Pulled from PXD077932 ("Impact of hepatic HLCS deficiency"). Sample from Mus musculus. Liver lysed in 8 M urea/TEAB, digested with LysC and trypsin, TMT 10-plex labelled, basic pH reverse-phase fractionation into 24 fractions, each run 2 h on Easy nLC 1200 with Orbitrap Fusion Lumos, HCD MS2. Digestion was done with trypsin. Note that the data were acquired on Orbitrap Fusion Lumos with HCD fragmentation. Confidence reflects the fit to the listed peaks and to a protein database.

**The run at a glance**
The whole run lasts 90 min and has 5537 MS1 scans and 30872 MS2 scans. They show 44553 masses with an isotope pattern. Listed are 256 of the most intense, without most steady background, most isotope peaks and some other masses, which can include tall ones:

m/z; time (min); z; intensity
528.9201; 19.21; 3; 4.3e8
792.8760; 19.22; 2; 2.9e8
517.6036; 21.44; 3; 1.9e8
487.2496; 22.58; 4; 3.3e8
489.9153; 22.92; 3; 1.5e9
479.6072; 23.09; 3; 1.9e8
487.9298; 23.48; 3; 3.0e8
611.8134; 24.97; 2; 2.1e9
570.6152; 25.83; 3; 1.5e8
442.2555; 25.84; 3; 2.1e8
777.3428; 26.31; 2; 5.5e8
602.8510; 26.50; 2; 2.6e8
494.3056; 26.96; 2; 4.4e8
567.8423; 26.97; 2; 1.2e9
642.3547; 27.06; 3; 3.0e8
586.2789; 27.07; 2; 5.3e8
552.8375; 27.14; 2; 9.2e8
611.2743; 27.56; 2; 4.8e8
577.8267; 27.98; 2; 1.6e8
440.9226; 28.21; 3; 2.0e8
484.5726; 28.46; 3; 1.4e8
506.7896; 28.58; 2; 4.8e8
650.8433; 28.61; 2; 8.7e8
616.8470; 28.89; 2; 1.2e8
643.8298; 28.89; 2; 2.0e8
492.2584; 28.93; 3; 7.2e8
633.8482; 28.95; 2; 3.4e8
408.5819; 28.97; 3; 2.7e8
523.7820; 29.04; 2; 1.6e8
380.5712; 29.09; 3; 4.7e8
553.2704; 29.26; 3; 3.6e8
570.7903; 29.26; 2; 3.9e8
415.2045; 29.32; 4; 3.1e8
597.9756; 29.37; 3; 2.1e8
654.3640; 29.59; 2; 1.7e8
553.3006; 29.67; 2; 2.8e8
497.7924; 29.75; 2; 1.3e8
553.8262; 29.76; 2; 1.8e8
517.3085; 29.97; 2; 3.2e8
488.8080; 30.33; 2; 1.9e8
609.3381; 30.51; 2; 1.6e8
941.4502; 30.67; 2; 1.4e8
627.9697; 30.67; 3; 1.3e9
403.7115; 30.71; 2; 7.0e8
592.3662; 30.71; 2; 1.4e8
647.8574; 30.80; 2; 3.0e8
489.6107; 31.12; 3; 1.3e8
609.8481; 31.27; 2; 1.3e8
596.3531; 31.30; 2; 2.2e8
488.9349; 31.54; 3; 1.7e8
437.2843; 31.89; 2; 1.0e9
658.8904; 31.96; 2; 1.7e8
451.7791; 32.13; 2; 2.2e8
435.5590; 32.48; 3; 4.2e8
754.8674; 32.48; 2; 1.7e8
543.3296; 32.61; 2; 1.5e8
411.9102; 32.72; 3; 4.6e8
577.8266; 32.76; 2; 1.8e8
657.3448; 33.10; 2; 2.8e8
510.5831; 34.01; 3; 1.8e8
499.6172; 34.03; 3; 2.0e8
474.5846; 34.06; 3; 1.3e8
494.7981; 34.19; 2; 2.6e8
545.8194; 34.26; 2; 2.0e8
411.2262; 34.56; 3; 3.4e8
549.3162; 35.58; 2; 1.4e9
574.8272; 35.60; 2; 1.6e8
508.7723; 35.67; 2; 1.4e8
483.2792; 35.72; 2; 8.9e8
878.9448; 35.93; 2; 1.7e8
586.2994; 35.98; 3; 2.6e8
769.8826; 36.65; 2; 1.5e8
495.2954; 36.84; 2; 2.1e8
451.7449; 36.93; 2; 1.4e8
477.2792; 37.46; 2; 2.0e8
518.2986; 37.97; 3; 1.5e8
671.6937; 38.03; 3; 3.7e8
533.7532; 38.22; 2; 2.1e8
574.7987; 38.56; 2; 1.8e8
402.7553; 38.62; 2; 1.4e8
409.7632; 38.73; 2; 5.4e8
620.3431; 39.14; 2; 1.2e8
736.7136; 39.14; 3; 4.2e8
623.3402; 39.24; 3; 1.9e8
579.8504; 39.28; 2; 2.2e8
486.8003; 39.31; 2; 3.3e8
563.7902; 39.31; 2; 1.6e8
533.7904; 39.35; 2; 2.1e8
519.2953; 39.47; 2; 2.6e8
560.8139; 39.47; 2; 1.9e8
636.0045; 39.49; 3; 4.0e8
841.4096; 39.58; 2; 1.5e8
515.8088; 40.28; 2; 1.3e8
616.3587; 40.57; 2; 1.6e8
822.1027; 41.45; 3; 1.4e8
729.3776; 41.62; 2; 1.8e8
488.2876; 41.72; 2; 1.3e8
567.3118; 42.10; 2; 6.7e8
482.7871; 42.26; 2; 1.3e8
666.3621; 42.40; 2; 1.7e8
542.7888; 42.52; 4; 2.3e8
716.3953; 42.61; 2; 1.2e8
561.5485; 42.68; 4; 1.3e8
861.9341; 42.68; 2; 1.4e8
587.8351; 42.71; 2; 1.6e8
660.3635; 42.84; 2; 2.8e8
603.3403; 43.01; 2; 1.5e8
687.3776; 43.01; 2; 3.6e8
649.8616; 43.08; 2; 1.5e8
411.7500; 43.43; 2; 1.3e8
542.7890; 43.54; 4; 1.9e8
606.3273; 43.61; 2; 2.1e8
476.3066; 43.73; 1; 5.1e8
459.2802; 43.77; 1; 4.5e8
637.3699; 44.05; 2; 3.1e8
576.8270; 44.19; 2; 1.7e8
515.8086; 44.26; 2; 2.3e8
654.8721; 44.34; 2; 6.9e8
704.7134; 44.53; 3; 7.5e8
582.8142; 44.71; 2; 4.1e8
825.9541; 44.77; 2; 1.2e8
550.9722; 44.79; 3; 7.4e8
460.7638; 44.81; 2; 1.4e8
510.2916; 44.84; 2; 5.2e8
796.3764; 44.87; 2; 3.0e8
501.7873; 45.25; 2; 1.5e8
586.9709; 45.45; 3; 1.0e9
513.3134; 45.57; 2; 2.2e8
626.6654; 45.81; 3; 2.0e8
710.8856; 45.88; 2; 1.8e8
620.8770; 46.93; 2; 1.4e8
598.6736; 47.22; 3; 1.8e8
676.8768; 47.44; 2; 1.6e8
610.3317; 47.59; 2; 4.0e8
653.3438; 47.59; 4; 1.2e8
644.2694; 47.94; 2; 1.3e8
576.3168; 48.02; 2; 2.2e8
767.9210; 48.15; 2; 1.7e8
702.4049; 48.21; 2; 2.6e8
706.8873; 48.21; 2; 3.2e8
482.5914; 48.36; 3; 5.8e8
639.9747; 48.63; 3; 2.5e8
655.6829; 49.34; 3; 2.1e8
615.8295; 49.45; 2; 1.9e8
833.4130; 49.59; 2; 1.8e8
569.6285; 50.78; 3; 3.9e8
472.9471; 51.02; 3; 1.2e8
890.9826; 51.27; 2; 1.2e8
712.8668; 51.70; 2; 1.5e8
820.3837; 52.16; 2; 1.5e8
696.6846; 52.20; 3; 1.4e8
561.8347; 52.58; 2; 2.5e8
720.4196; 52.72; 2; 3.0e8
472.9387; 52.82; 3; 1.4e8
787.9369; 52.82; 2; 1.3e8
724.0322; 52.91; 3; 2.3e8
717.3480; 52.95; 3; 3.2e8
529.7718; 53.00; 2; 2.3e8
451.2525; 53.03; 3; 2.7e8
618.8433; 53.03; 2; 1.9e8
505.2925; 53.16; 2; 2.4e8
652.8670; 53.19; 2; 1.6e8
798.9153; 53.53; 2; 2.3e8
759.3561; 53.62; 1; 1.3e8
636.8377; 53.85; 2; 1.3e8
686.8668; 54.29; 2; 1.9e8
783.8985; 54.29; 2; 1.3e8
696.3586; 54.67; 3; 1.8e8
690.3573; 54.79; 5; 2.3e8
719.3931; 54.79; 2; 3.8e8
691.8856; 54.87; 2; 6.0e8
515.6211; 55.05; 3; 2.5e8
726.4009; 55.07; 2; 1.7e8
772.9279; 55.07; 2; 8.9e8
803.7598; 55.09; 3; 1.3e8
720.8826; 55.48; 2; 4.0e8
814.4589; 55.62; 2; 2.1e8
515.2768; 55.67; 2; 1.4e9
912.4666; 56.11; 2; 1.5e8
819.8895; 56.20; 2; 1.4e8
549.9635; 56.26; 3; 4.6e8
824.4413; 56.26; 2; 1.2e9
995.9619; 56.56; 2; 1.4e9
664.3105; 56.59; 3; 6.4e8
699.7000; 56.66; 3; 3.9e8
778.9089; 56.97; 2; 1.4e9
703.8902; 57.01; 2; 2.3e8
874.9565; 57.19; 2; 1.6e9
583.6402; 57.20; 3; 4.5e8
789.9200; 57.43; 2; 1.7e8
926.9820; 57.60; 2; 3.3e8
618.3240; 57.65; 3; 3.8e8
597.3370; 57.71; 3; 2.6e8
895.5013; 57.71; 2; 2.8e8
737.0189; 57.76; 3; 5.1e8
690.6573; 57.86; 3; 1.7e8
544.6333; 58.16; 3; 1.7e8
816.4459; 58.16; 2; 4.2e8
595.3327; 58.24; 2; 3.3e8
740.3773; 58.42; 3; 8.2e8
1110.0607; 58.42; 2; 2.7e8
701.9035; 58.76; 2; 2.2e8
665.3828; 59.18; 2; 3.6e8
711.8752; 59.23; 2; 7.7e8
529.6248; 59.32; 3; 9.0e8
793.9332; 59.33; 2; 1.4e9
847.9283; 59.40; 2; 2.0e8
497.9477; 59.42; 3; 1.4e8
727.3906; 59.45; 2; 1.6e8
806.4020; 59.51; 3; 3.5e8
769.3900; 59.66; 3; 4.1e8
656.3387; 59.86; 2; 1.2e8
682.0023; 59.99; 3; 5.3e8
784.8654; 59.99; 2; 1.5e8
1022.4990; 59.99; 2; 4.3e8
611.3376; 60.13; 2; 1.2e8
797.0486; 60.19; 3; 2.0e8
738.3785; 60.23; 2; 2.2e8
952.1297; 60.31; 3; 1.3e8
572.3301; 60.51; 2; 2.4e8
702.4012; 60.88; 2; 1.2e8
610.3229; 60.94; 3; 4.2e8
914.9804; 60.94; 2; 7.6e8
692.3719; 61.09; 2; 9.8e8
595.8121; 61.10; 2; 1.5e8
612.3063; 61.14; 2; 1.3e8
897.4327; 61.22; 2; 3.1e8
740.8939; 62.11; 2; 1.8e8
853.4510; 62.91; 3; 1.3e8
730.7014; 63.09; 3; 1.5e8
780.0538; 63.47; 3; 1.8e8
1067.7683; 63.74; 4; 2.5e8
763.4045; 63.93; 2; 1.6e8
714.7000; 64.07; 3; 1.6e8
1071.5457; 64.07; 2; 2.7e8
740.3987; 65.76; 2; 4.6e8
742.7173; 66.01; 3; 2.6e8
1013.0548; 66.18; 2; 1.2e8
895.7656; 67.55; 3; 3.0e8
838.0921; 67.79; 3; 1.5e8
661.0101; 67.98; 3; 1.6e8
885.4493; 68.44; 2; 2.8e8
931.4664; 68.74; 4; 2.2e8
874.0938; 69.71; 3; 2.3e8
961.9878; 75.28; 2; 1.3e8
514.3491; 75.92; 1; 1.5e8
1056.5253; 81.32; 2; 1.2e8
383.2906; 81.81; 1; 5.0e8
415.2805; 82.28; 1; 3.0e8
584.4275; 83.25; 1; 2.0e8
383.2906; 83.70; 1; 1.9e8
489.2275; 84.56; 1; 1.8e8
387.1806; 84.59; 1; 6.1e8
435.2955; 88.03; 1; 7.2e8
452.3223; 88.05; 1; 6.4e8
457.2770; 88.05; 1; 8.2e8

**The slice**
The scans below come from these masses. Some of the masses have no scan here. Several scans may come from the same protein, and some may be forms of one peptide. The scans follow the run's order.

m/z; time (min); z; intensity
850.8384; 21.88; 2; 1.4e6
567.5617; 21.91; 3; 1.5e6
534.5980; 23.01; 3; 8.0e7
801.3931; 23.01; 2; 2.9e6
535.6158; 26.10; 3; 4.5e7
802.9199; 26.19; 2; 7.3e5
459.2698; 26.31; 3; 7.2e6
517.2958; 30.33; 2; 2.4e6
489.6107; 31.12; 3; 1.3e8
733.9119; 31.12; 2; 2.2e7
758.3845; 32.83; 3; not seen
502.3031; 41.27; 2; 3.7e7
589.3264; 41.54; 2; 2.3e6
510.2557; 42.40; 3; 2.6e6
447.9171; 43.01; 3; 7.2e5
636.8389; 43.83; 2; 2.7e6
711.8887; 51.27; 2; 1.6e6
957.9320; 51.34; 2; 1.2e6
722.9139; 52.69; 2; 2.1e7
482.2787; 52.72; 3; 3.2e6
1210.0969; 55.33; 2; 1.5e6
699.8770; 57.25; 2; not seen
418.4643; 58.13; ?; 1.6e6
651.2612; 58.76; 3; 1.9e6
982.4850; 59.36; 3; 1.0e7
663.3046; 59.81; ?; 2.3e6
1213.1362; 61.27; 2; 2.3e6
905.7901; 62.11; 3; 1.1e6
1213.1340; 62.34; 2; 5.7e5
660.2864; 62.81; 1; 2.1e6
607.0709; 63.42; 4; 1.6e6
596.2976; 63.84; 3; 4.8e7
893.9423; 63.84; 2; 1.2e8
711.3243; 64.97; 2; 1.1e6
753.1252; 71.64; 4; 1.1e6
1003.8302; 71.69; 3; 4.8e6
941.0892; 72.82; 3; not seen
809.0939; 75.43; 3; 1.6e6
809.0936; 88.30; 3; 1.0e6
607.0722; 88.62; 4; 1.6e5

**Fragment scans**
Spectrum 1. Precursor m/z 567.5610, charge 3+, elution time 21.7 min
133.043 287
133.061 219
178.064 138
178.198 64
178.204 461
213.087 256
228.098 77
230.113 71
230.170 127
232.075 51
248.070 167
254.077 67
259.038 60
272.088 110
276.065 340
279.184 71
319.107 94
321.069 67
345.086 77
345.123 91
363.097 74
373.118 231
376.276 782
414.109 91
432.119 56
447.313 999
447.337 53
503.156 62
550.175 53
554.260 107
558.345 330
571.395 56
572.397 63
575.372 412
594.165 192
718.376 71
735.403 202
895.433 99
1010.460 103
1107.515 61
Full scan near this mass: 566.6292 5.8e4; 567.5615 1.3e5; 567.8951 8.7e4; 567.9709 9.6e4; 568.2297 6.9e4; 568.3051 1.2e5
Assigned peaks: imm(C(cam)) at 133.043, int. PD at 213.087, cleaved tag at 230.170, int. C(+57.02)A at 232.075, a2 at 248.070, b2 at 276.065, int. SC(+57.02)A at 319.107, int. C(+57.02)C(+57.02) at 321.069, b3-H2O at 345.086, b3 at 363.097, int. PDC(+57.02) at 373.118, y1 at 376.276, y2 at 447.313, y7^2+ at 554.260, y3-NH3 at 558.345, y3 at 575.372, b5 at 594.165, y4-NH3 at 718.376, y4 at 735.403, y5 at 895.433, y6 at 1010.460, y7 at 1107.515
Peptide call: DC(+57.02)SC(+57.02)APDC(+57.02)C(+57.02)QAK(+229.16) (0.99)

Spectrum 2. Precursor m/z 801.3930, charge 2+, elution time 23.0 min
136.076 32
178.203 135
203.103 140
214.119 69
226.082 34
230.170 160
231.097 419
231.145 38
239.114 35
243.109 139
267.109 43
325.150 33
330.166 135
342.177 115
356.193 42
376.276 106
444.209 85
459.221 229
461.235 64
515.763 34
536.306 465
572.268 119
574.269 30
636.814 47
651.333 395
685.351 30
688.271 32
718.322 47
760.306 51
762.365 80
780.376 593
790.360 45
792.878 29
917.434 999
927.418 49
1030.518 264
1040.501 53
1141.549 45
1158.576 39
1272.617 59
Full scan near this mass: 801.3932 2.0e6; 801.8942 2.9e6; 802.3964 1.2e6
Assigned peaks: a2 at 203.103, int. VN at 214.119, cleaved tag at 230.170, b2 at 231.097, int. HE-CO at 239.114, int. NQ at 243.109, int. HE at 267.109, b3 at 330.166, int. VNQ at 342.177, int. NQI at 356.193, y1 at 376.276, b4 at 444.209, y5^2+ at 459.221, y6^2+ at 515.763, y2 at 536.306, b5 at 572.268, y8^2+ at 636.814, y3 at 651.333, b6 at 685.351, y4-H2O at 762.365, y4 at 780.376, prec-NH3^2+ at 792.878, y5 at 917.434, y6 at 1030.518, y7-NH3 at 1141.549, y7 at 1158.576, y8 at 1272.617
Peptide call: TEVNQIHEDC(+57.02)K(+229.16) (0.99)

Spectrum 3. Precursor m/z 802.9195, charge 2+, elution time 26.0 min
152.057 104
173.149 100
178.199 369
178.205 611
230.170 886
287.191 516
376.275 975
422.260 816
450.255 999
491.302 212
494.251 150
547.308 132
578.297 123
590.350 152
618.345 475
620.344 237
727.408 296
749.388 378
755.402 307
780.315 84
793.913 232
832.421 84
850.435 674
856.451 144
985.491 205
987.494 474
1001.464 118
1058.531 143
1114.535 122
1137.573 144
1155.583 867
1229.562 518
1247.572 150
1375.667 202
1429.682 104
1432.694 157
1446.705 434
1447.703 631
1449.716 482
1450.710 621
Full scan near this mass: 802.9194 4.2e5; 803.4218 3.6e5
Assigned peaks: cleaved tag at 230.170, b1 at 287.191, y1 at 376.275, a2 at 422.260, b2 at 450.255, y2 at 491.302, y6^2+ at 494.251, b3 at 547.308, y8^2+ at 578.297, a4 at 590.350, b4 at 618.345, y3 at 620.344, a5 at 727.408, y4 at 749.388, b5 at 755.402, prec-H2O^2+ at 793.913, y5-H2O at 832.421, y5 at 850.435, b6 at 856.451, b7 at 985.491, y6 at 987.494, y7 at 1058.531, b8 at 1114.535, y8-H2O at 1137.573, y8 at 1155.583, b9 at 1229.562
Peptide call: (+229.16)-GYPAHTEEDK(+229.16) (0.99)

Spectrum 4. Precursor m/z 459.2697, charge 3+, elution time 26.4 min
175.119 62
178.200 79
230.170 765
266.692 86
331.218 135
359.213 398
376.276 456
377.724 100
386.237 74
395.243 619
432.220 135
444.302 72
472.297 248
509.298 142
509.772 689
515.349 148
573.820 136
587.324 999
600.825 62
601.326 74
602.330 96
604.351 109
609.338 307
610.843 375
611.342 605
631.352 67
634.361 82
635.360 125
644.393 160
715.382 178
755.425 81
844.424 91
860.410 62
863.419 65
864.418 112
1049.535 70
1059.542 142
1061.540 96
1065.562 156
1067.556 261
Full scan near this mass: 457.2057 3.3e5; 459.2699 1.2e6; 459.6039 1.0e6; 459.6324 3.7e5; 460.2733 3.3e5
Assigned peaks: cleaved tag at 230.170, y2^2+ at 266.692, y3^2+ at 331.218, b1 at 359.213, y1 at 376.276, y4-H2O^2+ at 386.237, y4^2+ at 395.243, a2 at 444.302, b2 at 472.297, y6^2+ at 509.298, y2-NH3 at 515.349, b3 at 587.324, y3-NH3 at 644.393, b4 at 715.382, b5 at 844.424
Peptide call: (+229.16)-ELDQERK(+229.16) (0.99)

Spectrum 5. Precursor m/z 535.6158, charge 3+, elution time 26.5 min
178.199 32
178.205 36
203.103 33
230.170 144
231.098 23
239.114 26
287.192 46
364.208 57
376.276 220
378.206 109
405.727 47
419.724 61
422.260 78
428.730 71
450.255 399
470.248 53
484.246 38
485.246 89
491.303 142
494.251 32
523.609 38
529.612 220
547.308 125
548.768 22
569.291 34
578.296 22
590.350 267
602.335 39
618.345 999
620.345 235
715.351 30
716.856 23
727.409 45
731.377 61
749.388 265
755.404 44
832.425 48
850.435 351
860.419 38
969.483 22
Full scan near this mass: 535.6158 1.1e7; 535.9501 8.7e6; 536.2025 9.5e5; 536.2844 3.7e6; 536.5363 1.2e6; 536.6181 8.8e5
Same neutral mass as scan 3, in a different charge state. Shared peaks include scan 3's b5, y1, y2, y3, y4, y5, y6^2+ and y8^2+.
Assigned peaks: int. TE-CO at 203.103, cleaved tag at 230.170, int. TE at 231.098, int. HT at 239.114, b1 at 287.192, y1 at 376.276, b5^2+ at 378.206, b6-H2O^2+ at 419.724, a2 at 422.260, b6^2+ at 428.730, b2 at 450.255, b7-H2O^2+ at 484.246, y6-H2O^2+ at 485.246, y2 at 491.303, y6^2+ at 494.251, prec-H2O^3+ at 529.612, b3 at 547.308, b8-H2O^2+ at 548.768, y8-H2O^2+ at 569.291, y8^2+ at 578.296, a4 at 590.350, y3-H2O at 602.335, b4 at 618.345, y3 at 620.345, a5 at 727.409, y4-H2O at 731.377, y4 at 749.388, b5 at 755.404, y5-H2O at 832.425, y5 at 850.435, y6-H2O at 969.483
Peptide call: (+229.16)-GYPAHTEEDK(+229.16) (0.99)

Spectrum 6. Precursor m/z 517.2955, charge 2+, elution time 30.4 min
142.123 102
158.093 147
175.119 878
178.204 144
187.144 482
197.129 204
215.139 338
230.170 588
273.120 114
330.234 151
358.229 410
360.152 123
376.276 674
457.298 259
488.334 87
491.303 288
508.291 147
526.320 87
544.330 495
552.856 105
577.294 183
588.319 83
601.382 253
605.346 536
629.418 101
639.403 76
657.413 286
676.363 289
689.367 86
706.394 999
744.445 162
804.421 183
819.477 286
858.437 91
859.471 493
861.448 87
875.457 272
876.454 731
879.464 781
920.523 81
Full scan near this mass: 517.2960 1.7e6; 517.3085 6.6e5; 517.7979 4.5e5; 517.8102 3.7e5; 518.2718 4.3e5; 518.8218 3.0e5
Assigned peaks: y1-NH3 at 158.093, y1 at 175.119, cleaved tag at 230.170, y2-NH3 at 273.120, a1 at 330.234, b1 at 358.229, y3-NH3 at 360.152, b2 at 457.298, prec-H2O^2+ at 508.291, b3-H2O at 526.320, b3 at 544.330, y5 at 577.294, a4 at 629.418, b4-H2O at 639.403, b4 at 657.413, y6 at 676.363, b5 at 744.445, b6 at 859.471
Peptide call: (+229.16)-QVSLSDR (0.99)

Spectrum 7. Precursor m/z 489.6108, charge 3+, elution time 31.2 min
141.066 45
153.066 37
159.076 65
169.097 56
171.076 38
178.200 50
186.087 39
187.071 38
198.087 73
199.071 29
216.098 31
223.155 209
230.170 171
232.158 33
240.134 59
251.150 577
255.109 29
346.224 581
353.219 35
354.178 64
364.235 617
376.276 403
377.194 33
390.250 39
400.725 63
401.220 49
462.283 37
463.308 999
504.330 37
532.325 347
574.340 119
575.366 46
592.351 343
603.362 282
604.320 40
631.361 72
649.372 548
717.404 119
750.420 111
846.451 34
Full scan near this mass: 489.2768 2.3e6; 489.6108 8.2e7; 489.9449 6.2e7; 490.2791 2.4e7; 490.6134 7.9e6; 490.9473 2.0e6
Assigned peaks: int. TG-H2O at 141.066, int. TG at 159.076, int. PA at 169.097, int. AN at 186.087, int. GE at 187.071, int. NT-H2O at 198.087, int. NT at 216.098, a2 at 223.155, cleaved tag at 230.170, y2^2+ at 232.158, int. PAA at 240.134, b2 at 251.150, b3-H2O at 346.224, int. IPAA at 353.219, int. PAAN at 354.178, b3 at 364.235, y1 at 376.276, b8-H2O^2+ at 400.725, b8-NH3^2+ at 401.220, y2 at 463.308, a5 at 504.330, b5 at 532.325, y3-H2O at 574.340, a6 at 575.366, y3 at 592.351, b6 at 603.362, y4-H2O at 631.361, y4 at 649.372, b7 at 717.404, y5 at 750.420, y6-H2O at 846.451
Peptide call: HLIPAANTGESK(+229.16) (0.99)

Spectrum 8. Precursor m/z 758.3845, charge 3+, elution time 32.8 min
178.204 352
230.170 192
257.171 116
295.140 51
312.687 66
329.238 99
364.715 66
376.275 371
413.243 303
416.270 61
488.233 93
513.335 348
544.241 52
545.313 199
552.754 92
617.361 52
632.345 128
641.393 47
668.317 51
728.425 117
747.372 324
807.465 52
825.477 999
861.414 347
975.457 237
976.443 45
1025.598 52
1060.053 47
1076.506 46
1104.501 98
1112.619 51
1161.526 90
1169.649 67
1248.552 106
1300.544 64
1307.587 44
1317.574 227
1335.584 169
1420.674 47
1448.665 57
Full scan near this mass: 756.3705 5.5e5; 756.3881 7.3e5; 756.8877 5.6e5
Assigned peaks: cleaved tag at 230.170, y2^2+ at 257.171, y3-NH3^2+ at 312.687, b1 at 329.238, y4^2+ at 364.715, y1 at 376.275, y5^2+ at 413.243, b2 at 416.270, y2 at 513.335, b3 at 545.313, b4 at 632.345, y3 at 641.393, y4 at 728.425, b5 at 747.372, y5-H2O at 807.465, y5 at 825.477, b6 at 861.414, b7 at 975.457, y7 at 1025.598, a8 at 1076.506, b8 at 1104.501, y8 at 1112.619, b9 at 1161.526, y9 at 1169.649, b10 at 1248.552, a11 at 1307.587, b11-H2O at 1317.574, b11 at 1335.584, a12 at 1420.674, b12 at 1448.665
Peptide call: (+229.16)-VSESDNNEGSSLPSQHK(+229.16) (0.99)

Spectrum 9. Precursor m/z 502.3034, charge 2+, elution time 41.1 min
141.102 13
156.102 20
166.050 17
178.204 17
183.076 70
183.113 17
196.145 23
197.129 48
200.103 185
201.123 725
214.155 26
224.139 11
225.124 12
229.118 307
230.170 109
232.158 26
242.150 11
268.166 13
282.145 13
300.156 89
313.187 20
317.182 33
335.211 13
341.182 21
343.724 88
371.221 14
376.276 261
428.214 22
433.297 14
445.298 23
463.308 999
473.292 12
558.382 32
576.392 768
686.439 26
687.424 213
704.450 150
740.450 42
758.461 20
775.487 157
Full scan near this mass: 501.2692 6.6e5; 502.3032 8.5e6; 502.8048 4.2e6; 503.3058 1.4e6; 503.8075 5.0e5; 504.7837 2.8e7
Assigned peaks: int. AQ at 200.103, a2 at 201.123, int. QL-CO at 214.155, b2 at 229.118, cleaved tag at 230.170, int. QL at 242.150, b3-H2O at 282.145, b3 at 300.156, int. IAQ at 313.187, y4-H2O^2+ at 343.724, y1 at 376.276, b4 at 428.214, y2-H2O at 445.298, y2 at 463.308, y3-H2O at 558.382, y3 at 576.392, y4-H2O at 686.439, y4-NH3 at 687.424, y4 at 704.450, y5-NH3 at 758.461, y5 at 775.487
Peptide call: DIAQLSK(+229.16) (0.99)

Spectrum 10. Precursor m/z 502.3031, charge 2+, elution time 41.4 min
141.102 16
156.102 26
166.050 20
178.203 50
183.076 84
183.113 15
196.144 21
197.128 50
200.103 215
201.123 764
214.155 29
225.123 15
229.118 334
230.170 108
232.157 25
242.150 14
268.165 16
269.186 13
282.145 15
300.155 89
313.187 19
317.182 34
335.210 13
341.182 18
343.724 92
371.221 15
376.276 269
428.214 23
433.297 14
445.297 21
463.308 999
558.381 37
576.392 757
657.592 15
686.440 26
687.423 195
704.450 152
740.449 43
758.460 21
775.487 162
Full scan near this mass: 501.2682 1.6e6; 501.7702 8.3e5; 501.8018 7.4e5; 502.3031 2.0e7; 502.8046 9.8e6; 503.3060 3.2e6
Same precursor as scan 9 and at about the same time. Shared peaks include that scan's b2, b3, b4, y1, y2, y3, y4 and y5.
Assigned peaks: int. AQ at 200.103, a2 at 201.123, int. QL-CO at 214.155, b2 at 229.118, cleaved tag at 230.170, int. QL at 242.150, b3-H2O at 282.145, b3 at 300.155, int. IAQ at 313.187, y4-H2O^2+ at 343.724, y1 at 376.276, b4 at 428.214, y2-H2O at 445.297, y2 at 463.308, y3-H2O at 558.381, y3 at 576.392, y4-H2O at 686.440, y4-NH3 at 687.423, y4 at 704.450, y5-NH3 at 758.460, y5 at 775.487
Peptide call: DIAQLSK(+229.16) (0.99)

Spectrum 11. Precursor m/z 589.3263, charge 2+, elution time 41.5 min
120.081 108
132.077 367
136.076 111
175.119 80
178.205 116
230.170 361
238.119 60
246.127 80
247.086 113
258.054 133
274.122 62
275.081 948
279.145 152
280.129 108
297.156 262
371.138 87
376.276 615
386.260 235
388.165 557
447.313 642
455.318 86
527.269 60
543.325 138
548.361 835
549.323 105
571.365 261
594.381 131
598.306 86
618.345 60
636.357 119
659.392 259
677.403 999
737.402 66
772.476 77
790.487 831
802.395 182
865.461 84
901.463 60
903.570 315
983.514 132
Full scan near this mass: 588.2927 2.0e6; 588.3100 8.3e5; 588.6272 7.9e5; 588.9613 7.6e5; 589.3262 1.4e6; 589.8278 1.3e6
Assigned peaks: cleaved tag at 230.170, int. C(+57.02)L-CO at 246.127, a2 at 247.086, b2-NH3 at 258.054, int. C(+57.02)L at 274.122, b2 at 275.081, b3-NH3 at 371.138, y1 at 376.276, b3 at 388.165, y2 at 447.313, y3 at 548.361, y4-H2O at 659.392, y4 at 677.403, y5-H2O at 772.476, y5 at 790.487, y6 at 903.570
Peptide call: NC(+57.02)LLETAK(+229.16) (0.99)

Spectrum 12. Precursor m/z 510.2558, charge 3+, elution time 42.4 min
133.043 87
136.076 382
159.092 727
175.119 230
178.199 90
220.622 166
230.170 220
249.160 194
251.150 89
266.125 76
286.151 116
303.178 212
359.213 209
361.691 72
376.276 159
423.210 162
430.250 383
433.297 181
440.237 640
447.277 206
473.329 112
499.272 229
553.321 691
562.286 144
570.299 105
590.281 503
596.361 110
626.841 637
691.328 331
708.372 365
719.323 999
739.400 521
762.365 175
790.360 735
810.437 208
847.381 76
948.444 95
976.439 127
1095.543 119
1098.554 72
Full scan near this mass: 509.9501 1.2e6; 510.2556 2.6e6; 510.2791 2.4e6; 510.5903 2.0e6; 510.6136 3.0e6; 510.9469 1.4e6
Assigned peaks: imm(C(cam)) at 133.043, imm(W) at 159.092, y1 at 175.119, y3^2+ at 220.622, cleaved tag at 230.170, int. LH at 251.150, int. HQ at 266.125, y2-NH3 at 286.151, y2 at 303.178, b1 at 359.213, y5-NH3^2+ at 361.691, y3-NH3 at 423.210, b2 at 430.250, y3 at 440.237, y4 at 553.321, a3 at 562.286, b3 at 590.281, a4 at 691.328, b4 at 719.323, y5 at 739.400, a5 at 762.365, b5 at 790.360, y6 at 810.437, a6 at 948.444, b6 at 976.439
Peptide call: (+229.16)-EAC(+57.02)EAWLHQR (0.99)

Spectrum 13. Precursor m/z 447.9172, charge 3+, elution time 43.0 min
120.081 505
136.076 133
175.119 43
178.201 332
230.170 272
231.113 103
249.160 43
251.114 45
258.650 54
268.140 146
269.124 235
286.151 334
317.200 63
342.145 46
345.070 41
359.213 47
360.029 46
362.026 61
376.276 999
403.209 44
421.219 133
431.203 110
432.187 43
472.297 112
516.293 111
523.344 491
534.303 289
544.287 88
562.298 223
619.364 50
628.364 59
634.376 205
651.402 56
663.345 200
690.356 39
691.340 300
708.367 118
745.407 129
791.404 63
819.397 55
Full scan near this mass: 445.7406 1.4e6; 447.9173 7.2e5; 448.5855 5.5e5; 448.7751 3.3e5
Assigned peaks: imm(F) at 120.081, imm(Y) at 136.076, cleaved tag at 230.170, b2-H2O at 268.140, b2-NH3 at 269.124, b2 at 286.151, y1 at 376.276, a3 at 421.219, b3-H2O at 431.203, b3-NH3 at 432.187, y2 at 523.344, a4 at 534.303, b4-H2O at 544.287, b4 at 562.298, y3-NH3 at 634.376, y3 at 651.402, a5 at 663.345, b5 at 691.340, a6 at 791.404, b6 at 819.397
Peptide call: ERYIEQFK(+229.16) (0.99)

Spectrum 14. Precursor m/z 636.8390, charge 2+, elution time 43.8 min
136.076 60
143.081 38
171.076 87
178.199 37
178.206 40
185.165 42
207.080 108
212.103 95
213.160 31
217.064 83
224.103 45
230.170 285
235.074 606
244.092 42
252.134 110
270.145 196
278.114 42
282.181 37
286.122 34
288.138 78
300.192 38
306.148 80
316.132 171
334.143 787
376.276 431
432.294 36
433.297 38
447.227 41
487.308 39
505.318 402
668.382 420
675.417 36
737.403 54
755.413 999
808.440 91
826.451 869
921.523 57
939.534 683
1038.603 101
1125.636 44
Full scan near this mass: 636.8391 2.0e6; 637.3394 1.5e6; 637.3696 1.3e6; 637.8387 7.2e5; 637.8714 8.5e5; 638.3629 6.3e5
Assigned peaks: imm(Y) at 136.076, b2-CH4SO at 171.076, int. VL-CO at 185.165, a2 at 207.080, int. VL at 213.160, b2-H2O at 217.064, cleaved tag at 230.170, b2 at 235.074, b3-CH4SO at 270.145, int. SVL-H2O at 282.181, int. SVL at 300.192, a3 at 306.148, b3-H2O at 316.132, b3 at 334.143, y1 at 376.276, b4 at 447.227, y2-H2O at 487.308, y2 at 505.318, y3 at 668.382, y4-H2O at 737.403, y4 at 755.413, y5-H2O at 808.440, y5 at 826.451, y6-H2O at 921.523, y6 at 939.534, y7 at 1038.603, y8 at 1125.636
Peptide call: M(+15.99)SVLASYEK(+229.16) (0.99)

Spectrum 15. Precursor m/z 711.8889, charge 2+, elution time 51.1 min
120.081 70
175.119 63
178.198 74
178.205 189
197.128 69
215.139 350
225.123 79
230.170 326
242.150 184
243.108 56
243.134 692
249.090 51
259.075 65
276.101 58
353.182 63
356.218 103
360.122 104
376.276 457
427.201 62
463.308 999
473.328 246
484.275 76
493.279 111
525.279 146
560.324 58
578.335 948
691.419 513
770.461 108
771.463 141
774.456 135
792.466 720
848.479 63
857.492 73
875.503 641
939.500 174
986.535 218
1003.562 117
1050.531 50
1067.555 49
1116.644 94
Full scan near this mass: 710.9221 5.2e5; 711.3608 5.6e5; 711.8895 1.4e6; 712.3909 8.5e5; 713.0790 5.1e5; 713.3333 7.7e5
Assigned peaks: a2 at 215.139, b2-H2O at 225.123, cleaved tag at 230.170, int. LQ at 242.150, b2 at 243.134, int. M(+15.99)T at 249.090, int. QM(+15.99) at 276.101, b3 at 356.218, y1 at 376.276, y2 at 463.308, b4 at 484.275, y7-H2O^2+ at 525.279, y3-H2O at 560.324, y3 at 578.335, y4 at 691.419, y5-H2O at 774.456, y5 at 792.466, y6-CH4SO at 875.503, y6 at 939.500, y7-CH4SO at 1003.562, y7-NH3 at 1050.531, y7 at 1067.555, y8-CH4SO at 1116.644
Peptide call: IELQM(+15.99)TLDSK(+229.16) (0.99)

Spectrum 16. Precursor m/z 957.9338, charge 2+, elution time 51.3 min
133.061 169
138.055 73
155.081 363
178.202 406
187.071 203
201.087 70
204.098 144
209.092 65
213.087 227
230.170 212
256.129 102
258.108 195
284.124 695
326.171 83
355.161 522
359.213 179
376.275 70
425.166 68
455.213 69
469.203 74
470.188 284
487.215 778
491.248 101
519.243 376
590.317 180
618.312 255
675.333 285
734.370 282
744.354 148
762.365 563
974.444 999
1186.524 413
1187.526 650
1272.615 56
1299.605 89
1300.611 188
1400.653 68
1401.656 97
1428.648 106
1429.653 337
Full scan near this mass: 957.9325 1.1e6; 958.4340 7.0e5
Assigned peaks: y1 at 133.061, int. PG at 155.081, y2-NH3 at 187.071, int. EA at 201.087, y2 at 204.098, int. PD at 213.087, cleaved tag at 230.170, int. GEA at 258.108, int. EPG at 284.124, int. PDL at 326.171, int. PGEA at 355.161, b1 at 359.213, int. PDPD at 425.166, int. PDLE at 455.213, y5-H2O at 469.203, y5-NH3 at 470.188, y5 at 487.215, a2 at 491.248, b2 at 519.243, a3 at 590.317, b3 at 618.312, b4 at 675.333, a5 at 734.370, b5-H2O at 744.354, b5 at 762.365, b7 at 974.444, b9 at 1186.524, b10 at 1299.605, a11 at 1400.653, a11 isotope at 1401.656, b11 at 1428.648
Peptide call: (+229.16)-EC(+57.02)VGSPDPDLEPGEAN (0.99)

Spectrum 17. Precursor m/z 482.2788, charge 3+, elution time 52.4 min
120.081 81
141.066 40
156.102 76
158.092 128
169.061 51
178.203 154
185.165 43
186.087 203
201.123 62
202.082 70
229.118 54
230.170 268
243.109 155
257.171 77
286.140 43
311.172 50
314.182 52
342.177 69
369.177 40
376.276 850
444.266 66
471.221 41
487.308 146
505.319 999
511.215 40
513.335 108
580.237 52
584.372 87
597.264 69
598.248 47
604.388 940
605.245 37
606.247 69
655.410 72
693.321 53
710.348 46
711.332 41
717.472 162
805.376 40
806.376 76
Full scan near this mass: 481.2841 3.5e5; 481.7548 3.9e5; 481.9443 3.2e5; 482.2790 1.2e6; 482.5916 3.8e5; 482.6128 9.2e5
Assigned peaks: a2 at 158.092, b2-NH3 at 169.061, b2 at 186.087, int. SL at 201.123, int. VE at 229.118, cleaved tag at 230.170, b3 at 243.109, int. GVE at 286.140, a4 at 314.182, b4 at 342.177, y1 at 376.276, y11^3+ at 444.266, b5 at 471.221, y2-H2O at 487.308, y2 at 505.319, b6-NH3 at 511.215, b7-H2O at 597.264, b7-NH3 at 598.248, y3 at 604.388, b8-H2O at 710.348, b8-NH3 at 711.332, y4 at 717.472
Peptide call: NAGVEGSLIVEK(+229.16) (0.99)

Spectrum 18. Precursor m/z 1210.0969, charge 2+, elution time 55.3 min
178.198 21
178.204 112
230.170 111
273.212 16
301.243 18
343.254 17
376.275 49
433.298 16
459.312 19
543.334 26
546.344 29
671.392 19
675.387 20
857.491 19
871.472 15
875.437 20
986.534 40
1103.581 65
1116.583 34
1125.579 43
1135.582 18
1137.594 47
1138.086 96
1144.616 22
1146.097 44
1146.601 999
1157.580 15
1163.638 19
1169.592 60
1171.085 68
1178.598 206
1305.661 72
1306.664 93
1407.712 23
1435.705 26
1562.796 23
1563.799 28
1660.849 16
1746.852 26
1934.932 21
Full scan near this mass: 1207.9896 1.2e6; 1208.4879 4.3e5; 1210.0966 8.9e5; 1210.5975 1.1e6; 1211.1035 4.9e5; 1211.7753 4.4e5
Assigned peaks: cleaved tag at 230.170, b1 at 343.254, y1 at 376.275, y2-CH4SO at 459.312, b3 at 543.334, y3-CH4SO at 546.344, b4 at 671.392, y4-CH4SO at 675.387, b6 at 871.472, b9 at 1305.661, b9 isotope at 1306.664
Peptide call: (+229.16)-LAEQAERYDEM(+15.99)VESM(+15.99)K(+229.16) (0.90)

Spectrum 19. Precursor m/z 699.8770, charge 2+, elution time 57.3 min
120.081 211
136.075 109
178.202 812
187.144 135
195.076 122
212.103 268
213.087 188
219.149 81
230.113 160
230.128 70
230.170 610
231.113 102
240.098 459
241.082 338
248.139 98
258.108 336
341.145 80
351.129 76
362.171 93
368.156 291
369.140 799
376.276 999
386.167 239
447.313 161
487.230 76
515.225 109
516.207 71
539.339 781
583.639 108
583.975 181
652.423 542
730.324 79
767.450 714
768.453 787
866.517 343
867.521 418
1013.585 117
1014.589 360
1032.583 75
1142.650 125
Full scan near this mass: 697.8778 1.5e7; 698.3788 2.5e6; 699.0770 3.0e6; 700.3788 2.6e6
Assigned peaks: imm(F) at 120.081, imm(Y) at 136.075, a2 at 230.113, cleaved tag at 230.170, b2-H2O at 240.098, b2-NH3 at 241.082, b2 at 258.108, int. FVD at 362.171, b3-H2O at 368.156, b3-NH3 at 369.140, y1 at 376.276, b3 at 386.167, b4-H2O at 515.225, b4-NH3 at 516.207, y2 at 539.339, y3 at 652.423, y4 at 767.450, y5 at 866.517, y6 at 1013.585
Peptide call: QEQFVDLYK(+229.16) (0.99)

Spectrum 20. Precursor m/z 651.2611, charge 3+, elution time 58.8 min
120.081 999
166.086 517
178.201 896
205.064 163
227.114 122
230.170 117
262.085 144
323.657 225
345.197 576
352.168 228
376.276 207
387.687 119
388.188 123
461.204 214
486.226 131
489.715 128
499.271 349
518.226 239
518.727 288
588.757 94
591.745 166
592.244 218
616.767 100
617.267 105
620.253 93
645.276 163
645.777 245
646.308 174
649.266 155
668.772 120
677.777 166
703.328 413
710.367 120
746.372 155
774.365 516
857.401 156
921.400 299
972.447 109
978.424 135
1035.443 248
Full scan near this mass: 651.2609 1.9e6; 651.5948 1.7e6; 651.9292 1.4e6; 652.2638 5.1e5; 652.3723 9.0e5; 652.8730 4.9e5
Assigned peaks: imm(F) at 120.081, y1 at 166.086, cleaved tag at 230.170, int. GGM(+15.99) at 262.085, b1 at 345.197, b3 at 499.271, b7 at 921.400, b8 at 978.424, b9 at 1035.443
Peptide call: (+229.16)-DPGM(+31.99)GAMGGM(+15.99)GGGMGGGMF (0.30); or (+229.16)-DPGMGAM(+31.99)GGM(+15.99)GGGMGGGMF (0.10)

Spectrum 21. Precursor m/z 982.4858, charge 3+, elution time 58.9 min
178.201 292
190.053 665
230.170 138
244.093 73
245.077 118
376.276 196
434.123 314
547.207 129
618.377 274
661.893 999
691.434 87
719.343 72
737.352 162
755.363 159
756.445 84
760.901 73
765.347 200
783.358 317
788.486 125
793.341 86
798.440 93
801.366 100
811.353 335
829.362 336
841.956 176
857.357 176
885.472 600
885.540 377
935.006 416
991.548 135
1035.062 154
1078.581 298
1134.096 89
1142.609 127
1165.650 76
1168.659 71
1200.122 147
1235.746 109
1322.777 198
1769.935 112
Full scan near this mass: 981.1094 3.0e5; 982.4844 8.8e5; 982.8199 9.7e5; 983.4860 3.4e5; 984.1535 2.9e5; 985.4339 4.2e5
Assigned peaks: b1 at 190.053, cleaved tag at 230.170, int. DQ at 244.093, int. ED at 245.077, y1 at 376.276, b3 at 434.123, b4 at 547.207, y9^2+ at 618.377, y10^2+ at 661.893, y4 at 691.434, y5 at 788.486, y13^2+ at 798.440, y14^2+ at 841.956, y15^2+ at 885.472, y6 at 885.540, y16^2+ at 935.006, y17^2+ at 991.548, y18^2+ at 1035.062, y19^2+ at 1078.581, y20-NH3^2+ at 1134.096, y20^2+ at 1142.609, y21^2+ at 1200.122, y9 at 1235.746, y10 at 1322.777, y15 at 1769.935
Peptide call: (+42.01)-M(+15.99)EDIDQSSLVSSSADSPPRPPPAFK(+229.16) (0.99)

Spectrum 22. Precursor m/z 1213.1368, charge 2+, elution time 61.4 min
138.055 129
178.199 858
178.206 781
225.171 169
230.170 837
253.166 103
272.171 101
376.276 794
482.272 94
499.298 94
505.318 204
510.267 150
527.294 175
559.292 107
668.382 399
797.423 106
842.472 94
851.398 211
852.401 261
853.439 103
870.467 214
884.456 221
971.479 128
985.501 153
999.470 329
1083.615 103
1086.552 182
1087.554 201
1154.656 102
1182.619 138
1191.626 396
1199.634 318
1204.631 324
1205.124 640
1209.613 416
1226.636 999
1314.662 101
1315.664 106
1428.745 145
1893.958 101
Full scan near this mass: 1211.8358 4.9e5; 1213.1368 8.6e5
Assigned peaks: cleaved tag at 230.170, b2-NH3 at 253.166, y1 at 376.276, a4 at 499.298, y2 at 505.318, b4-NH3 at 510.267, b4 at 527.294, y3 at 668.382, y4 at 797.423, a7 at 842.472, b7-NH3 at 853.439, b7 at 870.467, y5 at 884.456, y6 at 985.501, y7 at 1086.552, y7 isotope at 1087.554, y8-NH3 at 1182.619, y8 at 1199.634, prec-NH3^2+ at 1204.631, prec-NH3^2+ isotope at 1205.124, b10-NH3 at 1209.613, b10 at 1226.636, y9 at 1314.662, y9 isotope at 1315.664
Peptide call: RIQEITEQLDITTSEYEK(+229.16) (0.99)

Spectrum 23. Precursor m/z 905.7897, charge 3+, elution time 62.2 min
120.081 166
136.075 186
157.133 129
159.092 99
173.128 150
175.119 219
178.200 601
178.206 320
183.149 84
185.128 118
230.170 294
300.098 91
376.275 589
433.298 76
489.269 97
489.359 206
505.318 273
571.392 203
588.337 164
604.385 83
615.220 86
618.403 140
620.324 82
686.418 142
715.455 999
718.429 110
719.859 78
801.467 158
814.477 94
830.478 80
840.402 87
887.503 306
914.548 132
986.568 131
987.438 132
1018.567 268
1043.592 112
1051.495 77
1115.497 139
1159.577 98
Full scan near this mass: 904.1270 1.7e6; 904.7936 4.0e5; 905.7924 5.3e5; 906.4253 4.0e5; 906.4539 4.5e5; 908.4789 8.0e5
Assigned peaks: a2 at 157.133, b2 at 185.128, cleaved tag at 230.170, y1 at 376.275, y2 at 505.318, y3 at 618.403, y4 at 715.455, y5 at 830.478, b8 at 840.402, y6 at 887.503, y7 at 986.568, b9 at 987.438, b10-CH4SO at 1051.495, b10 at 1115.497
Peptide call: ALASC(+57.02)HSLM(+15.99)QLDDGTLVGDPLEK(+229.16) (0.99)

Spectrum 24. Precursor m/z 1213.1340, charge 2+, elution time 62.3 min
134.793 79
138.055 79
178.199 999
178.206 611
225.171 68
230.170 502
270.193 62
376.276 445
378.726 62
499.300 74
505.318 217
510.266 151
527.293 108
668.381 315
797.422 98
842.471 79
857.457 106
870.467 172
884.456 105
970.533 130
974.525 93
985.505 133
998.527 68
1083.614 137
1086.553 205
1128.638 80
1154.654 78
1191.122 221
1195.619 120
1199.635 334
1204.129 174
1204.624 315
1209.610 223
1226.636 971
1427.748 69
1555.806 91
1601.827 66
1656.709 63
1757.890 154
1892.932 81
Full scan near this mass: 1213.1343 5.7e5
The same precursor as scan 22. Shared peaks include that scan's y1, y2, y3, y4, y5, y6, y7 and y8.
Assigned peaks: cleaved tag at 230.170, b2 at 270.193, y1 at 376.276, a4 at 499.300, y2 at 505.318, b4-NH3 at 510.266, b4 at 527.293, y3 at 668.381, y4 at 797.422, a7 at 842.471, b7 at 870.467, y5 at 884.456, a8 at 970.533, y6 at 985.505, b8 at 998.527, y7 at 1086.553, y8 at 1199.635, prec-H2O^2+ at 1204.129, prec-NH3^2+ at 1204.624, b10-NH3 at 1209.610, b10 at 1226.636, y10 at 1427.748, y11 at 1555.806, b15 at 1757.890
Peptide call: RIQEITEQLDITTSEYEK(+229.16) (0.99)

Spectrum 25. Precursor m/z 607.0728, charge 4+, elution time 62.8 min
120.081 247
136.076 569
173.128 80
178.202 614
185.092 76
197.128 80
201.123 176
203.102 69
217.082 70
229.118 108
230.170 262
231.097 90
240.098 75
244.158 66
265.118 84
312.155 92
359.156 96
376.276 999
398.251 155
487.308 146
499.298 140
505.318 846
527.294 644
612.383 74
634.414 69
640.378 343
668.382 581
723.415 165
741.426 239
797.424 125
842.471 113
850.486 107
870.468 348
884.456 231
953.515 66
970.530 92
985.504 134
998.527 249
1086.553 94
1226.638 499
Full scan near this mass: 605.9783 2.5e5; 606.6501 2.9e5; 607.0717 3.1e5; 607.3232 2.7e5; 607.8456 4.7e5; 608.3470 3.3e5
Same neutral mass as scan 22, at another charge. Shared peaks include that scan's b10, y1, y2, y3, y4, y5, y6 and y7.
Assigned peaks: imm(Y) at 136.076, int. TT-H2O at 185.092, int. LD-CO at 201.123, int. TT at 203.102, int. SE at 217.082, int. LD at 229.118, cleaved tag at 230.170, int. TE at 231.097, y2-H2O^2+ at 244.158, int. TEQ at 359.156, y1 at 376.276, b3 at 398.251, y2-H2O at 487.308, a4 at 499.298, y2 at 505.318, b4 at 527.294, a5 at 612.383, b5 at 640.378, y3 at 668.382, b6-H2O at 723.415, b6 at 741.426, y4 at 797.424, a7 at 842.471, b7 at 870.468, y5 at 884.456, a8 at 970.530, y6 at 985.504, b8 at 998.527, y7 at 1086.553, b10 at 1226.638
Peptide call: RIQEITEQLDITTSEYEK(+229.16) (0.99)

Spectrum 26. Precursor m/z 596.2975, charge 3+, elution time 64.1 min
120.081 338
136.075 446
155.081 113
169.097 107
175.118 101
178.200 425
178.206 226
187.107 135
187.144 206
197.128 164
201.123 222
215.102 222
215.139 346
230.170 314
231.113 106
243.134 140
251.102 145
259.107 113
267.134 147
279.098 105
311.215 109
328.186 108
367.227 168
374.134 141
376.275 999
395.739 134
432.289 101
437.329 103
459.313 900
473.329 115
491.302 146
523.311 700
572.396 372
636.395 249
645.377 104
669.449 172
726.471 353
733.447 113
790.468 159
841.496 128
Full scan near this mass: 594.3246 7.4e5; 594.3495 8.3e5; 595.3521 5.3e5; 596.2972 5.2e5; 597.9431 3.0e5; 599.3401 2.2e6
Assigned peaks: imm(F) at 120.081, imm(Y) at 136.075, a2 at 187.107, b2 at 215.102, cleaved tag at 230.170, b3 at 328.186, y4^2+ at 367.227, y1 at 376.275, y5^2+ at 395.739, y2-CH4SO at 459.313, y2 at 523.311, y3-CH4SO at 572.396, y3 at 636.395, y4-CH4SO at 669.449, y5-CH4SO at 726.471, y4 at 733.447, y5 at 790.468, y6-CH4SO at 841.496
Peptide call: VDIEFDYDGPLM(+15.99)K(+229.16) (0.99)

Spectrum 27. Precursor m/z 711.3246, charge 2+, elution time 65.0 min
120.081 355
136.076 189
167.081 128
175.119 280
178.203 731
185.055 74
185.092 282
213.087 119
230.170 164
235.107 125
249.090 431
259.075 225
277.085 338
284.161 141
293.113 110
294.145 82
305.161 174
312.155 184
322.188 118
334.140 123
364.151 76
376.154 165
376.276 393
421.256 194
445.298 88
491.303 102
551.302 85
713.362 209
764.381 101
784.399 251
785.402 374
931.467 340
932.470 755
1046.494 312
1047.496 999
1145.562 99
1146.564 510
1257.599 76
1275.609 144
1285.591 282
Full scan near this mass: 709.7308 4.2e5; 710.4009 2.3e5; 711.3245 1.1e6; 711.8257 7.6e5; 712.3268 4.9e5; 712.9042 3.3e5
Assigned peaks: imm(F) at 120.081, imm(Y) at 136.076, y1 at 175.119, b2-CH4SO at 213.087, a2 at 249.090, b2-H2O at 259.075, b2 at 277.085, y2-NH3 at 305.161, b3-CH4SO at 312.155, y2 at 322.188, int. DFA at 334.140, int. AYE at 364.151, b3 at 376.154, y3 at 421.256, y5 at 713.362, y6 at 784.399, y7 at 931.467, y8 at 1046.494, y9 at 1145.562
Peptide call: M(+15.99)EVDFAYEVFR (0.99)

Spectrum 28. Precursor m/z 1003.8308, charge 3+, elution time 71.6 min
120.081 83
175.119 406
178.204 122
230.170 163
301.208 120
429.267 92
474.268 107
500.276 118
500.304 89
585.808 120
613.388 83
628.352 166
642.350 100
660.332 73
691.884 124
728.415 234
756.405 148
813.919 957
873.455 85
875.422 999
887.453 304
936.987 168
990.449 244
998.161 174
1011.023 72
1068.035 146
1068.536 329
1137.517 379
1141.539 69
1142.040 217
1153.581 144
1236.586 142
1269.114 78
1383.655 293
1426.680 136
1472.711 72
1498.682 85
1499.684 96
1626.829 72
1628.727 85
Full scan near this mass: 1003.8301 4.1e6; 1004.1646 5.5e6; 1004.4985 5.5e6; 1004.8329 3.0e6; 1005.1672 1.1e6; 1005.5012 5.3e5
Assigned peaks: imm(F) at 120.081, y1 at 175.119, cleaved tag at 230.170, b1 at 301.208, b2 at 429.267, y4 at 474.268, b7^2+ at 500.276, b3 at 500.304, b9^2+ at 585.808, b4 at 613.388, b10^2+ at 642.350, y6 at 660.332, b11^2+ at 691.884, b5 at 728.415, b12^2+ at 756.405, b13^2+ at 813.919, y9 at 875.422, b14^2+ at 887.453, b15^2+ at 936.987, y10 at 990.449, prec-NH3^3+ at 998.161, b17^2+ at 1068.035, b17^2+ isotope at 1068.536, y11 at 1137.517, y21^2+ at 1141.539, b9-NH3 at 1153.581, y12 at 1236.586, y13 at 1383.655, y14 at 1498.682, y14 isotope at 1499.684, b13 at 1626.829
Peptide call: (+229.16)-AQALDRDGNLVEDFVFDGGTGEIADR (0.99)

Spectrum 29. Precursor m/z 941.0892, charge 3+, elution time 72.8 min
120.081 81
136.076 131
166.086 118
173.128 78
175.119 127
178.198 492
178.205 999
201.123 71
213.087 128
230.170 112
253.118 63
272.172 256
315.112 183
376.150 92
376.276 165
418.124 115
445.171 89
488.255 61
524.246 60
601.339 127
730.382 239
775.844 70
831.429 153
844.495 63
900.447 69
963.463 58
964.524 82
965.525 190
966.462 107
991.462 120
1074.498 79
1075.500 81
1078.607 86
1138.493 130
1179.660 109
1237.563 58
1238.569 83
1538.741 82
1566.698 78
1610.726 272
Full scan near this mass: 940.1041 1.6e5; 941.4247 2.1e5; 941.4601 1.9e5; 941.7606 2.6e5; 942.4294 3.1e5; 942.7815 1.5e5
Assigned peaks: imm(F) at 120.081, imm(Y) at 136.076, y1 at 166.086, cleaved tag at 230.170, y2 at 253.118, int. PGC(+57.02) at 315.112, int. PDY at 376.150, b2 at 488.255, b3 at 601.339, b4 at 730.382, b5 at 831.429, a6 at 963.463, b6 at 991.462, b7-CH4SO at 1074.498, b7-CH4SO isotope at 1075.500, b7 at 1138.493, b8 at 1237.563, b8 isotope at 1238.569, b11 at 1566.698
Peptide call: (+229.16)-EELETC(+57.02)M(+15.99)VNQSPGC(+57.02)PDYSILSF (0.90)

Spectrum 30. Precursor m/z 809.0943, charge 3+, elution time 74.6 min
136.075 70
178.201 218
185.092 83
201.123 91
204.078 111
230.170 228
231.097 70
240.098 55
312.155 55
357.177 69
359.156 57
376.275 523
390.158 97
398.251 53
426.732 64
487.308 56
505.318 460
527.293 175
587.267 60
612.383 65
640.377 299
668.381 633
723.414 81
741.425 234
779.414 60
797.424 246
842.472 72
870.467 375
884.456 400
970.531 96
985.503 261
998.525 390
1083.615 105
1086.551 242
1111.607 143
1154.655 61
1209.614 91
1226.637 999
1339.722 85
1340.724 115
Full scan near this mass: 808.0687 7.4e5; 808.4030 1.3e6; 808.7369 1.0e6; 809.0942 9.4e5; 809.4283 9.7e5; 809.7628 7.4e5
The same neutral mass as scan 25, in a different charge state, but 12 min later. Shared peaks include that scan's b10, y1, y2, y3, y4, y5, y6 and y7.
Assigned peaks: imm(Y) at 136.075, cleaved tag at 230.170, int. TE at 231.097, int. QLD at 357.177, int. TEQ at 359.156, y1 at 376.275, b3 at 398.251, b7-H2O^2+ at 426.732, y2-H2O at 487.308, y2 at 505.318, b4 at 527.293, a5 at 612.383, b5 at 640.377, y3 at 668.381, b6-H2O at 723.414, b6 at 741.425, y4-H2O at 779.414, y4 at 797.424, a7 at 842.472, b7 at 870.467, y5 at 884.456, a8 at 970.531, y6 at 985.503, b8 at 998.525, a9 at 1083.615, y7 at 1086.551, b9 at 1111.607, b10-NH3 at 1209.614, b10 at 1226.637, b11 at 1339.722, b11 isotope at 1340.724
Peptide call: RIQEITEQLDITTSEYEK(+229.16) (0.99)

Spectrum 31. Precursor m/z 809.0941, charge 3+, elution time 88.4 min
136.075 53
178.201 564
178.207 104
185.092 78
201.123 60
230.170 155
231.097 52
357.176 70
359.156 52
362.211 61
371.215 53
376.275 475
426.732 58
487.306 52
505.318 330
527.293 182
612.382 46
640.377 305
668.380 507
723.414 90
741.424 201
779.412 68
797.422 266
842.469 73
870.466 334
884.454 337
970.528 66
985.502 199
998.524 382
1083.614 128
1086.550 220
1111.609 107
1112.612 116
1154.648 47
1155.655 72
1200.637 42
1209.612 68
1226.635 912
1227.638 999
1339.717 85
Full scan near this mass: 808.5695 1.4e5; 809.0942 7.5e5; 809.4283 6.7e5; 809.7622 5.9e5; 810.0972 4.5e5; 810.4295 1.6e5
Same precursor as scan 30, but 14 min later. The peaks in common include that scan's b11, y1, y2, y3, y4, y5, y6 and y7.
Assigned peaks: imm(Y) at 136.075, cleaved tag at 230.170, int. TE at 231.097, int. QLD at 357.176, int. TEQ at 359.156, b6-H2O^2+ at 362.211, b6^2+ at 371.215, y1 at 376.275, b7-H2O^2+ at 426.732, y2-H2O at 487.306, y2 at 505.318, b4 at 527.293, a5 at 612.382, b5 at 640.377, y3 at 668.380, b6-H2O at 723.414, b6 at 741.424, y4-H2O at 779.412, y4 at 797.422, a7 at 842.469, b7 at 870.466, y5 at 884.454, a8 at 970.528, y6 at 985.502, b8 at 998.524, a9 at 1083.614, y7 at 1086.550, b9 at 1111.609, b9 isotope at 1112.612, b10-NH3 at 1209.612, b10 at 1226.635, b10 isotope at 1227.638, b11 at 1339.717
Peptide call: RIQEITEQLDITTSEYEK(+229.16) (0.99)

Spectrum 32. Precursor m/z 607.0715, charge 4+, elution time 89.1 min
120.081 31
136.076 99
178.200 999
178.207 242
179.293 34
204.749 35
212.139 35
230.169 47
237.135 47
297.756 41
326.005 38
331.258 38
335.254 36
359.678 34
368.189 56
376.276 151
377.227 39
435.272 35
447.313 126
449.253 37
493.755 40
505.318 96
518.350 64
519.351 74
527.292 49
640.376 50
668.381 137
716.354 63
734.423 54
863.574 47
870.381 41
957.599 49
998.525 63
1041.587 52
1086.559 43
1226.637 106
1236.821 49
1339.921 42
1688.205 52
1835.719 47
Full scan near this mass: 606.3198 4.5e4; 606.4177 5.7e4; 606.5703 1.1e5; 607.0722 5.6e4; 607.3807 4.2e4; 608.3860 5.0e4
Same neutral mass as scan 22, at another charge, but 28 min later. The peaks in common include that scan's b4, b10, y1, y2, y3 and y7.
Assigned peaks: imm(Y) at 136.076, cleaved tag at 230.169, y1 at 376.276, y2 at 505.318, b4 at 527.292, b5 at 640.376, y3 at 668.381, b8 at 998.525, y7 at 1086.559, b10 at 1226.637
Peptide call: RIQEITEQLDITTSEYEK(+229.16) (0.90)

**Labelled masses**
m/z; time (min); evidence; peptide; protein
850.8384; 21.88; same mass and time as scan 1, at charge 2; DC(+57.02)SC(+57.02)APDC(+57.02)C(+57.02)QAK(+229.16); Agxt2
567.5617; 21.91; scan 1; DC(+57.02)SC(+57.02)APDC(+57.02)C(+57.02)QAK(+229.16); Agxt2
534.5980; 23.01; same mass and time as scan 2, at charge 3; TEVNQIHEDC(+57.02)K(+229.16); Agxt2
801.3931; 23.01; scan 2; TEVNQIHEDC(+57.02)K(+229.16); Agxt2
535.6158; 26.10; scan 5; (+229.16)-GYPAHTEEDK(+229.16); Rmdn1
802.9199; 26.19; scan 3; (+229.16)-GYPAHTEEDK(+229.16); Rmdn1
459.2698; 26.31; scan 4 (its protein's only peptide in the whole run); (+229.16)-ELDQERK(+229.16); Tpm1 (or a close relative) (rests on one peptide)
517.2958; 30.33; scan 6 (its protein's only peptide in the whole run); (+229.16)-QVSLSDR; Cyp2j5 (rests on one peptide)
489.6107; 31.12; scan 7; HLIPAANTGESK(+229.16); Ywhae
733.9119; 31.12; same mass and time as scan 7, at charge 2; HLIPAANTGESK(+229.16); Ywhae
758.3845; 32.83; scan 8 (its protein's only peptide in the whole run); (+229.16)-VSESDNNEGSSLPSQHK(+229.16); Fyb1 (rests on one peptide)
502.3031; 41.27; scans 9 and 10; DIAQLSK(+229.16); Rmdn1
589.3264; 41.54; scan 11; NC(+57.02)LLETAK(+229.16); Rock2
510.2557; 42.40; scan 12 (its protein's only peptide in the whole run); (+229.16)-EAC(+57.02)EAWLHQR; C1rl (rests on one peptide)
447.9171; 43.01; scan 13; ERYIEQFK(+229.16); Agxt2
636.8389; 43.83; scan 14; M(+15.99)SVLASYEK(+229.16); Atp13a1
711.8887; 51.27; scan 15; IELQM(+15.99)TLDSK(+229.16); Rock2
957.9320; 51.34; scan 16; (+229.16)-EC(+57.02)VGSPDPDLEPGEAN; Gripap1
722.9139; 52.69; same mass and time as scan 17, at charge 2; NAGVEGSLIVEK(+229.16); Hspd1
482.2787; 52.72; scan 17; NAGVEGSLIVEK(+229.16); Hspd1
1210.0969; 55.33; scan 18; (+229.16)-LAEQAERYDEM(+15.99)VESM(+15.99)K(+229.16); Ywhae
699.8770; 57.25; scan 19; QEQFVDLYK(+229.16); Atp13a1
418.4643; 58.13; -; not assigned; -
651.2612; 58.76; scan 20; (+229.16)-DPGM(+31.99)GAMGGM(+15.99)GGGMGGGMF (only a guess); Hspd1, if the peptide is right
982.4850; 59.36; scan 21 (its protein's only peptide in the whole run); (+42.01)-M(+15.99)EDIDQSSLVSSSADSPPRPPPAFK(+229.16); Rtn4 (rests on one peptide)
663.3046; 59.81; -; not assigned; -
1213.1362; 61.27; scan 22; RIQEITEQLDITTSEYEK(+229.16); Hspd1
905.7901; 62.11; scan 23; ALASC(+57.02)HSLM(+15.99)QLDDGTLVGDPLEK(+229.16); Atp13a1
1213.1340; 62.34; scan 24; RIQEITEQLDITTSEYEK(+229.16); Hspd1
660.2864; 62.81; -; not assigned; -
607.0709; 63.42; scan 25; RIQEITEQLDITTSEYEK(+229.16); Hspd1
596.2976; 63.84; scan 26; VDIEFDYDGPLM(+15.99)K(+229.16); Abat
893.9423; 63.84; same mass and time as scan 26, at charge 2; VDIEFDYDGPLM(+15.99)K(+229.16); Abat
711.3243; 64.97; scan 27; M(+15.99)EVDFAYEVFR; Agxt2
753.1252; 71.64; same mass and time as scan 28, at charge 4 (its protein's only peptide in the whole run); (+229.16)-AQALDRDGNLVEDFVFDGGTGEIADR; L2hgdh (rests on one peptide)
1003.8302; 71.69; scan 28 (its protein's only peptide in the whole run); (+229.16)-AQALDRDGNLVEDFVFDGGTGEIADR; L2hgdh (rests on one peptide)
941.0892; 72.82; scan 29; (+229.16)-EELETC(+57.02)M(+15.99)VNQSPGC(+57.02)PDYSILSF; Abat
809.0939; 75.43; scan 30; RIQEITEQLDITTSEYEK(+229.16); Hspd1
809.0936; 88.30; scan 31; RIQEITEQLDITTSEYEK(+229.16); Hspd1
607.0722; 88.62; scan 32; RIQEITEQLDITTSEYEK(+229.16); Hspd1

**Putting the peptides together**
- Scans 1, 2, 13 and 27: 4 peptides of Alanine--glyoxylate aminotransferase 2, mitochondrial (Agxt2, Q3UEG6). These scans cover residues 250-269, 454-464 and 491-501 of its 513 residues.
- Scans 3, 5, 9 and 10: 2 peptides of Regulator of microtubule dynamics protein 1 (Rmdn1, Q9DCV4). These scans cover residues 122-128 and 283-292 of its 305 residues.
- Scans 7 and 18: 2 peptides of 14-3-3 protein epsilon (Ywhae, P62259). These scans cover residues 13-28 and 107-118 of its 255 residues.
- Scans 11 and 15: 2 peptides of Rho-associated protein kinase 2 (Rock2, P70336). These scans cover residues 606-613 and 1103-1112 of its 1388 residues.
- Scans 14, 19 and 23: 3 peptides of Endoplasmic reticulum transmembrane helix translocase (Atp13a1, Q9EPE9). These scans cover residues 567-589, 630-638 and 1080-1088 of its 1200 residues.
- Scans 17, 22, 24, 25, 30, 31 and 32: 2 peptides of 60 kDa heat shock protein, mitochondrial (Hspd1, P63038). These scans cover residues 370-387 and 482-493 of its 573 residues. Scan 20 may belong here too.
- Scans 26 and 29: 2 peptides of 4-aminobutyrate aminotransferase, mitochondrial (Abat, P61922). These scans cover residues 35-47 and 192-213 of its 500 residues.